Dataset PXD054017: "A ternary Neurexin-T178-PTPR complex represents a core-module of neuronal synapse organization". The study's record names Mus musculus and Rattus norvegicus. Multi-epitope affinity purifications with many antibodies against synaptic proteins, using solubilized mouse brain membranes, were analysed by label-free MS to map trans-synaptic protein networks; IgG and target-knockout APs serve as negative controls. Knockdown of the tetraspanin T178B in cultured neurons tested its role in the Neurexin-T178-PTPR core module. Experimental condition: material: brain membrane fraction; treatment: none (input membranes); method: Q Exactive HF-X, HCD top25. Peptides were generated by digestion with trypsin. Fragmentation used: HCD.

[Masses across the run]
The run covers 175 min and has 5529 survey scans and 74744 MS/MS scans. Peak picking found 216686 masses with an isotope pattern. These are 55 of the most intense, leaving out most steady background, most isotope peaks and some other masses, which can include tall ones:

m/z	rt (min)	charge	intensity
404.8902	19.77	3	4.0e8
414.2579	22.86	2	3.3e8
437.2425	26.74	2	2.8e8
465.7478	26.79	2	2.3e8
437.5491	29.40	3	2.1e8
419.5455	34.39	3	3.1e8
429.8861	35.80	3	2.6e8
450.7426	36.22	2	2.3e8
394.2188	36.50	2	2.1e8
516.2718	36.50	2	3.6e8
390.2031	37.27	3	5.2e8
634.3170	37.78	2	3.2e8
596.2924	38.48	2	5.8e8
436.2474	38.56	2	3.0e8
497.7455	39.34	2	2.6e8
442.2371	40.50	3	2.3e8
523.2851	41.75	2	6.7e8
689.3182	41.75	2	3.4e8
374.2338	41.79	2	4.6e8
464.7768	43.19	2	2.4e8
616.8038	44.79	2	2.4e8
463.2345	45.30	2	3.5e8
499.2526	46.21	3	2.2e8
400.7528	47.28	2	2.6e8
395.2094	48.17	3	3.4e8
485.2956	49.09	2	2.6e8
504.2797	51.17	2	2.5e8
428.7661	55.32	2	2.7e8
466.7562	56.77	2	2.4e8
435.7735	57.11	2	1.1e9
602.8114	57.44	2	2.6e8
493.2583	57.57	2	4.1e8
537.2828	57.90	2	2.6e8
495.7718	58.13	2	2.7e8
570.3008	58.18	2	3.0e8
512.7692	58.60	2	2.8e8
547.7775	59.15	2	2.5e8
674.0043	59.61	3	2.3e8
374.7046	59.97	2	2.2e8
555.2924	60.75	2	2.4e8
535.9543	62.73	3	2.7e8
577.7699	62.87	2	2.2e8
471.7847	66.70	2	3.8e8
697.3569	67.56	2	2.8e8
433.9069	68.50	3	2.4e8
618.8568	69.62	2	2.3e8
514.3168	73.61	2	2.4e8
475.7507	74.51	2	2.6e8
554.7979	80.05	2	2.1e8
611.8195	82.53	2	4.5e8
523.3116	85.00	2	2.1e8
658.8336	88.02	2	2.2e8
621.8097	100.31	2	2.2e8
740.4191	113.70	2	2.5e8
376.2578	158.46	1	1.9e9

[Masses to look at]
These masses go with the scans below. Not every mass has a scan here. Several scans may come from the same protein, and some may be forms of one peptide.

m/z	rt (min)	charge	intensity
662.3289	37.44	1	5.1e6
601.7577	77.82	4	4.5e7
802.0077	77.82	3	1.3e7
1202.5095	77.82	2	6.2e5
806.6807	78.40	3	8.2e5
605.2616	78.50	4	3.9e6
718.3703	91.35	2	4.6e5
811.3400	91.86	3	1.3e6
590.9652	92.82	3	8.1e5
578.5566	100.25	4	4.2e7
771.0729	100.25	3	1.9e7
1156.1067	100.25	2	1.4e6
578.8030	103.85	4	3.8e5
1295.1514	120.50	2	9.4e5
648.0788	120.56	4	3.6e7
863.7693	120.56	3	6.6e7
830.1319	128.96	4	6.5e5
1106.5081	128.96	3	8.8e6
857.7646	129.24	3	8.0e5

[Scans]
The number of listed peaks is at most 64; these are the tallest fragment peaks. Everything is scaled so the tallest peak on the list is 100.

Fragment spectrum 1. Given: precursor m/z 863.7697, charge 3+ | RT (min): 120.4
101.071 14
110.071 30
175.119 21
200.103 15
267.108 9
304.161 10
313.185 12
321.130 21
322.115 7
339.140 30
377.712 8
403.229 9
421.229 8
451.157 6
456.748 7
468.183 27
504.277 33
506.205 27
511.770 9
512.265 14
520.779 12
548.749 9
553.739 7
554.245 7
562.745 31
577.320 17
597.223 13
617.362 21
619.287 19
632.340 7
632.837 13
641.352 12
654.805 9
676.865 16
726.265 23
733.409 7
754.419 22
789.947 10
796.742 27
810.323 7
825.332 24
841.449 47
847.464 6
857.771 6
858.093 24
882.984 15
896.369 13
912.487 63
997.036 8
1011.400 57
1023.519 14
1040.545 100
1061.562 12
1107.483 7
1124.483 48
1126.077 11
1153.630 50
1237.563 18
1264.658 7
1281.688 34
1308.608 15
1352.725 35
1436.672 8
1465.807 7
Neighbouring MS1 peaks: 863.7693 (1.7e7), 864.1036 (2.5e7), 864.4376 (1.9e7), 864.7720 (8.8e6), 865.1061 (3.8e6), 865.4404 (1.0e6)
Possible identities:
#1 SNHEEEVADLLAQIQASHITVER (confidence 99%)
Interpreted peaks:
* 175.119 = y1+
* 304.161 = y2+
* 403.229 = y3+
* 504.277 = y4+
* 617.362 = y5+
* 754.419 = y6+
* 377.712 = y6++
* 841.449 = y7+
* 421.229 = y7++
* 912.487 = y8+
* 456.748 = y8++
* 1040.545 = y9+
* 520.779 = y9++
* 1153.630 = y10+
* 577.320 = y10++
* 1281.688 = y11+
* 641.352 = y11++
* 1352.725 = y12+
* 676.865 = y12++
* 1465.807 = y13+
* 733.409 = y13++
* 789.947 = y14++
* 847.464 = y15++
* 882.984 = y16++
* 997.036 = y18++
* 1061.562 = y19++
* 1126.077 = y20++
* 796.742 = y21+++
* 339.140 = b3+
* 468.183 = b4+
* 597.223 = b5+
* 726.265 = b6+
* 825.332 = b7+
* 896.369 = b8+
* 1011.400 = b9+
* 506.205 = b9++
* 1124.483 = b10+
* 562.745 = b10++
* 1237.563 = b11+
* 619.287 = b11++
* 1308.608 = b12+
* 654.805 = b12++
* 1436.672 = b13+
* 1023.519 = y9-NH3+
* 511.770 = y9-H2O++
* 512.265 = y9-NH3++
* 1264.658 = y11-NH3+
* 632.340 = y11-H2O++
* 632.837 = y11-NH3++
* 321.130 = b3-H2O+
* 322.115 = b3-NH3+
* 451.157 = b4-NH3+
* 553.739 = b10-H2O++
* 857.771 = precursor-H2O+++
* 858.093 = precursor-NH3+++
* 200.103 = int. AQ
* 267.108 = int. HE
* 313.185 = int. LAQ
* 101.071 = imm Q
* 110.071 = imm H
* 554.245 = b10-H2O++ iso1

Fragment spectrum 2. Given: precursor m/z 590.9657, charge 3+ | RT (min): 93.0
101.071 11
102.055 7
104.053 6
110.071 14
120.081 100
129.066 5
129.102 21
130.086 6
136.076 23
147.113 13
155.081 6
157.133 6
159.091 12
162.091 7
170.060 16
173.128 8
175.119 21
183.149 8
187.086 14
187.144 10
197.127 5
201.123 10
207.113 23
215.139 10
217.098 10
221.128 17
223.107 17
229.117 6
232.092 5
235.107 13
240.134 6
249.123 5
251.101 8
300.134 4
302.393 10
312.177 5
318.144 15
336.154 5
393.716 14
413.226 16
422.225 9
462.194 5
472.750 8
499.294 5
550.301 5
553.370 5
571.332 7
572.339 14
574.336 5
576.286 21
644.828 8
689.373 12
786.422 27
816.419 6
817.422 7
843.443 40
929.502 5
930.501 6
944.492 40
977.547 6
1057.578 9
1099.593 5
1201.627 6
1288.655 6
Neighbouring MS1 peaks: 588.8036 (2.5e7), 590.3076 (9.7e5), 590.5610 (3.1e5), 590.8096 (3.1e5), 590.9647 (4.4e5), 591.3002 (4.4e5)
Possible identities:
#1 FSTFSGSITGPLYTHR (confidence 99%)
Interpreted peaks:
* 175.119 = y1+
* 312.177 = y2+
* 413.226 = y3+
* 207.113 = y3++
* 576.286 = y4+
* 689.373 = y5+
* 786.422 = y6+
* 393.716 = y6++
* 843.443 = y7+
* 422.225 = y7++
* 944.492 = y8+
* 472.750 = y8++
* 1057.578 = y9+
* 1201.627 = y11+
* 1288.655 = y12+
* 644.828 = y12++
* 235.107 = b2+
* 336.154 = b3+
* 217.098 = b2-H2O+
* 318.144 = b3-H2O+
* 155.081 = int. GP
* 173.128 = int. SI-CO
* 187.144 = int. IT-CO
* 197.127 = int. IT-H2O
* 201.123 = int. SI
* 215.139 = int. IT
* 221.128 = int. TF-CO
* 232.092 = int. SGS
* 249.123 = int. TF
* 110.071 = imm H
* 120.081 = imm F
* 136.076 = imm Y

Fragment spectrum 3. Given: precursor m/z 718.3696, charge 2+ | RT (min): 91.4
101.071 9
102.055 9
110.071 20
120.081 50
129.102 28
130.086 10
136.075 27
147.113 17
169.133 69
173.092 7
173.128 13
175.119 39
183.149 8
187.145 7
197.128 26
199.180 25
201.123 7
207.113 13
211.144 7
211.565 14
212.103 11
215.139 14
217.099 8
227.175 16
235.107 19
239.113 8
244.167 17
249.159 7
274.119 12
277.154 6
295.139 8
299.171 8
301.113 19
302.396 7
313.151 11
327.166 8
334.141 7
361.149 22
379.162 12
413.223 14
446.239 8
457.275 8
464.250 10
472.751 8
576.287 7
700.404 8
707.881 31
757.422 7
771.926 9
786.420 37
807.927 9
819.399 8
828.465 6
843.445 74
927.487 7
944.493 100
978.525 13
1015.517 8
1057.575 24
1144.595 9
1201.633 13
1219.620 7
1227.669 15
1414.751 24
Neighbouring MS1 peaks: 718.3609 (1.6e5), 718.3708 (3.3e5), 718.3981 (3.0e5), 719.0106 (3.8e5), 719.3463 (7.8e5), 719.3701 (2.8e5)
Relative to scan 2, this peptide measures about 335.15 Da lighter. The peaks in common include scan 2's y3+, y4+, y6+, y7+, y8+, y8++, y9+ and y11+.
Possible identities:
#1 FSGSITGPLYTHR (confidence 99%)
Interpreted peaks:
* 175.119 = y1+
* 413.223 = y3+
* 576.287 = y4+
* 786.420 = y6+
* 843.445 = y7+
* 944.493 = y8+
* 472.751 = y8++
* 1057.575 = y9+
* 1144.595 = y10+
* 1201.633 = y11+
* 235.107 = b2+
* 379.162 = b4+
* 217.099 = b2-H2O+
* 274.119 = b3-H2O+
* 361.149 = b4-H2O+
* 207.113 = a2+
* 173.128 = int. SI-CO
* 183.149 = int. PL-CO
* 187.145 = int. IT-CO
* 197.128 = int. IT-H2O
* 201.123 = int. SI
* 211.144 = int. PL
* 215.139 = int. IT
* 239.113 = int. TH
* 249.159 = int. LY-CO
* 277.154 = int. LY
* 110.071 = imm H
* 120.081 = imm F
* 136.075 = imm Y

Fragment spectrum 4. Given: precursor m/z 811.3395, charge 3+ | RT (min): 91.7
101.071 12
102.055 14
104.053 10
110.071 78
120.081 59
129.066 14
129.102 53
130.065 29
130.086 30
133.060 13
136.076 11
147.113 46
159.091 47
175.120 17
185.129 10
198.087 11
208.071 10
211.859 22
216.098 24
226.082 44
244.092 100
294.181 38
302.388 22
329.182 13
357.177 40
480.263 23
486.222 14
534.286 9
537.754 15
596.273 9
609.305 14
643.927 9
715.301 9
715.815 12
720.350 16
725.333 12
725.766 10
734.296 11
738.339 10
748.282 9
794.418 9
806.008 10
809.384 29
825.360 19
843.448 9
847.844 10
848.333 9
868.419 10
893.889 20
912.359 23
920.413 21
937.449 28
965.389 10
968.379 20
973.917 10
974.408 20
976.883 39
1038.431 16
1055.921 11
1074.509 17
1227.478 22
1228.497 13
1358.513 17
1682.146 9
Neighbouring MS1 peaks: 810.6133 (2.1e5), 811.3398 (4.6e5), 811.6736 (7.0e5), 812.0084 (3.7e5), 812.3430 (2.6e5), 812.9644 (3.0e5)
Possible identities:
#1 [+27.9949]-SQLEC[+57.0215]HSDQNMHQAEEWFK (confidence 85%)
Interpreted peaks:
* 147.113 = y1+
* 294.181 = y2+
* 480.263 = y3+
* 609.305 = y4+
* 738.339 = y5+
* 809.384 = y6+
* 937.449 = y7+
* 1074.509 = y8+
* 537.754 = y8++
* 825.360 = y13++
* 893.889 = y14++
* 973.917 = y15++
* 1038.431 = y16++
* 244.092 = b2+
* 357.177 = b3+
* 486.222 = b4+
* 1227.478 = b10+
* 1358.513 = b11+
* 748.282 = b12++
* 847.844 = b14++
* 912.359 = b15++
* 976.883 = b16++
* 129.102 = y1-H2O+
* 130.086 = y1-NH3+
* 720.350 = y5-H2O+
* 920.413 = y7-NH3+
* 715.815 = y11-NH3++
* 965.389 = y15-NH3++
* 226.082 = b2-H2O+
* 216.098 = a2+
* 329.182 = a3+
* 101.071 = imm Q
* 102.055 = imm E
* 104.053 = imm M
* 110.071 = imm H
* 120.081 = imm F
* 159.091 = imm W
* 848.333 = b14++ iso1
* 974.408 = y15++ iso1
* 1228.497 = b10+ iso1

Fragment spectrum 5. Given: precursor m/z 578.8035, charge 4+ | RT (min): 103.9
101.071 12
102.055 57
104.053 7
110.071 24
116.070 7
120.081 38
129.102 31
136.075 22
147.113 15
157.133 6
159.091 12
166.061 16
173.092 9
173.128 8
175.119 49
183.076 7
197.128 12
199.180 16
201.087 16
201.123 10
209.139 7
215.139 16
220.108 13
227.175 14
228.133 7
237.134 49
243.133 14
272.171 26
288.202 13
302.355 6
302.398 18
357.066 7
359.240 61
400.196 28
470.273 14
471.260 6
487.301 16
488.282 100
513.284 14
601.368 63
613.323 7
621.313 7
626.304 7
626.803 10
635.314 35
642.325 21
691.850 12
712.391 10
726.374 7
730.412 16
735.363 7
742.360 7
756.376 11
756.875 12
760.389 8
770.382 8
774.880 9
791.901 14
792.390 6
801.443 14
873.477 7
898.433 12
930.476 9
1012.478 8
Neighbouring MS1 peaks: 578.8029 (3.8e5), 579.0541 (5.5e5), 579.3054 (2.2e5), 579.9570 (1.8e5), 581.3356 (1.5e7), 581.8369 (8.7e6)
Possible identities:
#1 VHYLEQQNKEIEAEIQ[+0.9840]ALR (confidence 98%)
Interpreted peaks:
* 175.119 = y1+
* 288.202 = y2+
* 359.240 = y3+
* 488.282 = y4+
* 601.368 = y5+
* 730.412 = y6+
* 801.443 = y7+
* 930.476 = y8+
* 237.134 = b2+
* 400.196 = b3+
* 513.284 = b4+
* 642.325 = b5+
* 770.382 = b6+
* 898.433 = b7+
* 1012.478 = b8+
* 635.314 = b10++
* 691.850 = b11++
* 756.376 = b12++
* 791.901 = b13++
* 470.273 = y4-H2O+
* 471.260 = y4-NH3+
* 712.391 = y6-H2O+
* 626.304 = b10-H2O++
* 626.803 = b10-NH3++
* 209.139 = a2+
* 173.092 = int. EA-CO
* 183.076 = int. EA-H2O
* 201.087 = int. EA
* 215.139 = int. LE-CO
* 243.133 = int. LE
* 101.071 = imm Q
* 102.055 = imm E
* 110.071 = imm H
* 136.075 = imm Y
* 756.875 = b12++ iso1
* 792.390 = b13++ iso1

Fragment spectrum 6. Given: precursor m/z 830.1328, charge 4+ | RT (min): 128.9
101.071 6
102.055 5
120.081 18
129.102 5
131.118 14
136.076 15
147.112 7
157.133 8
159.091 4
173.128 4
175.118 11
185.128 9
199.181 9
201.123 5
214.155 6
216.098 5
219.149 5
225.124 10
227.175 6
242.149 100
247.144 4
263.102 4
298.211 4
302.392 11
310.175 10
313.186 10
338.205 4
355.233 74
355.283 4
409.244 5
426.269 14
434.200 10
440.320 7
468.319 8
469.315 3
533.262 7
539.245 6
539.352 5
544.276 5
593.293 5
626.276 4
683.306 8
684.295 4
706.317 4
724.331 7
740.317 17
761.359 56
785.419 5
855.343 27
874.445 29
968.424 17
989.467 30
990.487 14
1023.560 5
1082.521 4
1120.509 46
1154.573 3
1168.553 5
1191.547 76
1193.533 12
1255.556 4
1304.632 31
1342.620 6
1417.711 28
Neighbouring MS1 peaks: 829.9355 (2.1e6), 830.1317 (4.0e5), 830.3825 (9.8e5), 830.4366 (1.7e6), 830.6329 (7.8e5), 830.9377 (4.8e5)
Possible identities:
#1 LAYSSAMLSSAESSLDFSQSSSLLN[+0.9840]GGSGGDYK (confidence 90%)
Interpreted peaks:
* 147.112 = y1+
* 310.175 = y2+
* 539.245 = y5+
* 626.276 = y6+
* 683.306 = y7+
* 740.317 = y8+
* 855.343 = y9+
* 968.424 = y10+
* 1168.553 = y12+
* 1255.556 = y13+
* 1342.620 = y14+
* 185.128 = b2+
* 593.293 = b6+
* 724.331 = b7+
* 1082.521 = b11+
* 129.102 = y1-H2O+
* 706.317 = b7-H2O+
* 1193.533 = b12-H2O+
* 157.133 = a2+
* 101.071 = imm Q
* 102.055 = imm E
* 120.081 = imm F
* 136.076 = imm Y

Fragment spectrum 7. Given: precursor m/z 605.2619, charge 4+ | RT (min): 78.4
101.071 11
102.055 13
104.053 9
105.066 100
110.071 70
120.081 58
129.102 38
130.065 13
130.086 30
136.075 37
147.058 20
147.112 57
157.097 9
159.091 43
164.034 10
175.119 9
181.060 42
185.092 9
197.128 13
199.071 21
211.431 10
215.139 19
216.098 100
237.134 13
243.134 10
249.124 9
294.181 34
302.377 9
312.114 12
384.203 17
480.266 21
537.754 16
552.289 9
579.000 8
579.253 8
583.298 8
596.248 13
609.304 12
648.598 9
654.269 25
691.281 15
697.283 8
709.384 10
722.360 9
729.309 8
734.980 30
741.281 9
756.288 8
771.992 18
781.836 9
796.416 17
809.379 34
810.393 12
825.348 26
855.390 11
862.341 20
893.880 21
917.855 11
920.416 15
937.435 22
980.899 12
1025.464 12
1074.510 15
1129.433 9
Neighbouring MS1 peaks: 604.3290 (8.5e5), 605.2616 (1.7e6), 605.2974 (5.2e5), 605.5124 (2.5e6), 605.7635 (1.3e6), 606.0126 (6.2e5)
Relative to scan 4, this peptide measures about 13.98 Da lighter. The peaks in common include that scan's y3+, y4+, y6+, y7+, y8+, y8++, y13++ and y14++. Moved by the same mass, divided by the ion's charge: that scan's b12++ to 741.281.
Possible identities:
#1 SQLEC[+71.0371]HSDQNMHQAEEWFK (confidence 85%)
Interpreted peaks:
* 147.112 = y1+
* 294.181 = y2+
* 480.266 = y3+
* 609.304 = y4+
* 809.379 = y6+
* 937.435 = y7+
* 1074.510 = y8+
* 537.754 = y8++
* 781.836 = y12++
* 825.348 = y13++
* 893.880 = y14++
* 596.248 = y14+++
* 980.899 = y15++
* 654.269 = y15+++
* 697.283 = y16+++
* 734.980 = y17+++
* 216.098 = b2+
* 741.281 = b12++
* 129.102 = y1-H2O+
* 130.086 = y1-NH3+
* 920.416 = y7-NH3+
* 199.071 = b2-NH3+
* 215.139 = int. LE-CO
* 243.134 = int. LE
* 312.114 = int. C[+71.0371]H
* 101.071 = imm Q
* 102.055 = imm E
* 104.053 = imm M
* 110.071 = imm H
* 120.081 = imm F
* 159.091 = imm W
* 810.393 = y6+ iso1

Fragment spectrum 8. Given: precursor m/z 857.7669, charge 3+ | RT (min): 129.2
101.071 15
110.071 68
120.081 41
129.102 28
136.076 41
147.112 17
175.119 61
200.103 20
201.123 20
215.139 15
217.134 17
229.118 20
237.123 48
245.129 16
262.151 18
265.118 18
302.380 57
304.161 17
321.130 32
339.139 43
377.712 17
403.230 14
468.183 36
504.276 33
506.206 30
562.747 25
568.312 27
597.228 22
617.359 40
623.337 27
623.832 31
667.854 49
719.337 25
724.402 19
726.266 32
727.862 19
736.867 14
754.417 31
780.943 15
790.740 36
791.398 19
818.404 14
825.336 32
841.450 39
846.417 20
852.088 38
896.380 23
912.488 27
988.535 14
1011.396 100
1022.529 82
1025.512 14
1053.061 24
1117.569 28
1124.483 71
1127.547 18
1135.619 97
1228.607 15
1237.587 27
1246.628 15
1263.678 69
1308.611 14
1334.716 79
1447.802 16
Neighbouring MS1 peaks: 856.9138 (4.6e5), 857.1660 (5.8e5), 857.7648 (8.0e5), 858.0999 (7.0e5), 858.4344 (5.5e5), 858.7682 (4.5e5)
Possible identities: not identified

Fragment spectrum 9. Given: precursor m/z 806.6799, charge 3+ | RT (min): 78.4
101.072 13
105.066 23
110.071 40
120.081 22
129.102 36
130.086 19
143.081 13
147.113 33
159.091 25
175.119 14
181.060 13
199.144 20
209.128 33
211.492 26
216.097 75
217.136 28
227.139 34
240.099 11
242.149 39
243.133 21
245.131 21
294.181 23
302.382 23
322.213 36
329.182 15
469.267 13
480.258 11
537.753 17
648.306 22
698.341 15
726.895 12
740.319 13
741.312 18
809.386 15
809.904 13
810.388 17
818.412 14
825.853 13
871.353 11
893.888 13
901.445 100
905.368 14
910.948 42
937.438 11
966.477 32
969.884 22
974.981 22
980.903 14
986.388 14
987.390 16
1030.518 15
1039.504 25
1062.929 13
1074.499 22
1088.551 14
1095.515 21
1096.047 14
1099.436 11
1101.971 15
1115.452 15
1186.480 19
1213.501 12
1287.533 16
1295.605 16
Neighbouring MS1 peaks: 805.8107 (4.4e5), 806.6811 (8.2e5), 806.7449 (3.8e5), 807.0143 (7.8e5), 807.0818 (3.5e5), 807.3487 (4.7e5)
The same neutral mass as scan 7, in a different charge state and at about the same time. The peaks in common include scan 7's y2+, y3+, y6+, y7+, y8+, y8++, y14++ and y15++.
Possible identities:
#1 SQLEC[+71.0371]HSDQNMHQAEEWFK (confidence 90%)
Interpreted peaks:
* 147.113 = y1+
* 294.181 = y2+
* 480.258 = y3+
* 809.386 = y6+
* 937.438 = y7+
* 1074.499 = y8+
* 537.753 = y8++
* 893.888 = y14++
* 980.903 = y15++
* 1101.971 = y17++
* 216.097 = b2+
* 329.182 = b3+
* 1099.436 = b9+
* 1213.501 = b10+
* 905.368 = b15++
* 969.884 = b16++
* 1062.929 = b17++
* 129.102 = y1-H2O+
* 130.086 = y1-NH3+
* 101.072 = imm Q
* 110.071 = imm H
* 120.081 = imm F
* 159.091 = imm W

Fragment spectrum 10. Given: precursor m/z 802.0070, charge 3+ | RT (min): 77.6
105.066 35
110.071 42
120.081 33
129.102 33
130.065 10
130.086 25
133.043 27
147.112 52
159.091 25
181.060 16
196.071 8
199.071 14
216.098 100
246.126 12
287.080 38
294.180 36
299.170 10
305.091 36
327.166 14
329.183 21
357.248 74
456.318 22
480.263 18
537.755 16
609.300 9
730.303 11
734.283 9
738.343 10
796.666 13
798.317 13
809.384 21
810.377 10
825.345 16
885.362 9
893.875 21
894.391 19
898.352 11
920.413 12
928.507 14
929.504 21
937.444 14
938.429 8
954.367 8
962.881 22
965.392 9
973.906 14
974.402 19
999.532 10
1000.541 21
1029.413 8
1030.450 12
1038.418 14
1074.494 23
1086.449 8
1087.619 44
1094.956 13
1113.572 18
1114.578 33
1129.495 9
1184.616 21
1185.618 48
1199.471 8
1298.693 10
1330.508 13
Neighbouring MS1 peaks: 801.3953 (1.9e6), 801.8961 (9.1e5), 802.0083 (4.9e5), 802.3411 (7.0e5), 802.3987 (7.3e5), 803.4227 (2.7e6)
Against scan 9, the neutral mass is about 14.02 Da lighter. Recurring here: that scan's y1+, y2+, y3+, y6+, y7+, y8+, y8++ and y14++. Shifted by that mass, divided by the ion's charge: that scan's b10+ to 1199.471, b15++ to 898.352, b16++ to 962.881, y15++ to 973.906, y17++ to 1094.956.
Possible identities:
#1 SQLEC[+57.0215]HSDQNMHQAEEWFK (confidence 99%)
Interpreted peaks:
* 147.112 = y1+
* 294.180 = y2+
* 480.263 = y3+
* 609.300 = y4+
* 738.343 = y5+
* 809.384 = y6+
* 937.444 = y7+
* 1074.494 = y8+
* 537.755 = y8++
* 825.345 = y13++
* 893.875 = y14++
* 973.906 = y15++
* 1038.418 = y16++
* 1094.956 = y17++
* 730.303 = y17+++
* 216.098 = b2+
* 329.183 = b3+
* 1199.471 = b10+
* 1330.508 = b11+
* 734.283 = b12++
* 798.317 = b13++
* 898.352 = b15++
* 962.881 = b16++
* 129.102 = y1-H2O+
* 130.086 = y1-NH3+
* 920.413 = y7-NH3+
* 885.362 = y14-NH3++
* 965.392 = y15-NH3++
* 1029.413 = y16-H2O++
* 1086.449 = y17-NH3++
* 199.071 = b2-NH3+
* 954.367 = b16-NH3++
* 110.071 = imm H
* 120.081 = imm F
* 133.043 = imm C(cam)
* 159.091 = imm W
* 810.377 = y6+ iso1
* 894.391 = y14++ iso1
* 974.402 = y15++ iso1

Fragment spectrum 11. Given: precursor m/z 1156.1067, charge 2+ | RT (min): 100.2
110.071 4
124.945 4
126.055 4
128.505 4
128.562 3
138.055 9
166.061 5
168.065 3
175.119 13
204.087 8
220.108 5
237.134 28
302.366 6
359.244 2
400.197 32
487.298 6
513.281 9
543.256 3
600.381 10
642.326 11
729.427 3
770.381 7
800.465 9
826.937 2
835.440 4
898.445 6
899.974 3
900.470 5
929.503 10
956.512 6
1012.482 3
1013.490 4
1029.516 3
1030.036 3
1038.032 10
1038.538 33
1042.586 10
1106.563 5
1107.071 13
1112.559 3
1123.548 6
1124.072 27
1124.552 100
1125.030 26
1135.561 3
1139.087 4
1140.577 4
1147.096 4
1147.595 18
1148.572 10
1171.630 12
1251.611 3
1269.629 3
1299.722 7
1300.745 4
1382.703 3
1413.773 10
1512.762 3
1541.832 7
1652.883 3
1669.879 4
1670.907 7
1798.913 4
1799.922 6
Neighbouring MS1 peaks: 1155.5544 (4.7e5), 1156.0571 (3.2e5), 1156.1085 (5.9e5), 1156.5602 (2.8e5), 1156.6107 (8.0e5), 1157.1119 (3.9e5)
Relative to scan 5, the neutral mass is about 0.99 Da lighter. The peaks in common include that scan's b3+, b4+, b5+, b6+, b7+, b8+, y1+ and y3+. Moved by the same mass: that scan's y4+ to 487.298, y5+ to 600.381, y6+ to 729.427, y7+ to 800.465, y8+ to 929.503.
Possible identities:
#1 VHYLEQQNKEIEAEIQALR (confidence 99%)
Interpreted peaks:
* 175.119 = y1+
* 359.244 = y3+
* 487.298 = y4+
* 600.381 = y5+
* 729.427 = y6+
* 800.465 = y7+
* 929.503 = y8+
* 1042.586 = y9+
* 1171.630 = y10+
* 1299.722 = y11+
* 1413.773 = y12+
* 1541.832 = y13+
* 1669.879 = y14+
* 835.440 = y14++
* 1798.913 = y15+
* 899.974 = y15++
* 956.512 = y16++
* 1038.032 = y17++
* 1106.563 = y18++
* 237.134 = b2+
* 400.197 = b3+
* 513.281 = b4+
* 642.326 = b5+
* 770.381 = b6+
* 898.445 = b7+
* 1012.482 = b8+
* 1140.577 = b9+
* 1269.629 = b10+
* 1382.703 = b11+
* 1652.883 = y14-NH3+
* 826.937 = y14-NH3++
* 1029.516 = y17-NH3++
* 1123.548 = b9-NH3+
* 1251.611 = b10-H2O+
* 1147.096 = precursor-H2O++
* 1147.595 = precursor-NH3++
* 543.256 = int. HYLE
* 110.071 = imm H
* 900.470 = y15++ iso1
* 1013.490 = b8+ iso1
* 1107.071 = y18++ iso1
* 1300.745 = y11+ iso1
* 1670.907 = y14+ iso1
* 1799.922 = y15+ iso1

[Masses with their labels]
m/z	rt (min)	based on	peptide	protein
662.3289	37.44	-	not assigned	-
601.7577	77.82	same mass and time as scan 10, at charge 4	SQLEC[+57.0215]HSDQNMHQAEEWFK	Nefm
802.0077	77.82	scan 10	SQLEC[+57.0215]HSDQNMHQAEEWFK	Nefm
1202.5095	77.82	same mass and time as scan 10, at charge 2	SQLEC[+57.0215]HSDQNMHQAEEWFK	Nefm
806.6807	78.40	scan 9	SQLEC[+71.0371]HSDQNMHQAEEWFK	Nefm
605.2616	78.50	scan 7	SQLEC[+71.0371]HSDQNMHQAEEWFK	Nefm
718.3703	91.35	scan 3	FSGSITGPLYTHR	Nefm
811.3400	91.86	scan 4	[+27.9949]-SQLEC[+57.0215]HSDQNMHQAEEWFK	Nefm
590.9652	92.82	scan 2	FSTFSGSITGPLYTHR	Nefm
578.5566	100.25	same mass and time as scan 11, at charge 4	VHYLEQQNKEIEAEIQALR	Nefm
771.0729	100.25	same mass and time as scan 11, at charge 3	VHYLEQQNKEIEAEIQALR	Nefm
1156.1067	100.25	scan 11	VHYLEQQNKEIEAEIQALR	Nefm
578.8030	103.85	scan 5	VHYLEQQNKEIEAEIQ[+0.9840]ALR	Nefm
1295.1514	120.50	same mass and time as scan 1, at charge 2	SNHEEEVADLLAQIQASHITVER	Nefm
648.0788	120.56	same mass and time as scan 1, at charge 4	SNHEEEVADLLAQIQASHITVER	Nefm
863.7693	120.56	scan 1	SNHEEEVADLLAQIQASHITVER	Nefm
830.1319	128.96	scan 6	LAYSSAMLSSAESSLDFSQSSSLLN[+0.9840]GGSGGDYK	Nefm
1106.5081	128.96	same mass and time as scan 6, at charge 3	LAYSSAMLSSAESSLDFSQSSSLLN[+0.9840]GGSGGDYK	Nefm
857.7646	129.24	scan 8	not assigned	-

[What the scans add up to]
- Scans 1, 2, 3, 4, 5, 6, 7, 9, 10 and 11: 6 peptides of Neurofilament medium polypeptide (Nefm, P08553). These scans cover residues 61-93, 117-135, 234-256, 273-291 and 410-425 of its 848 residues.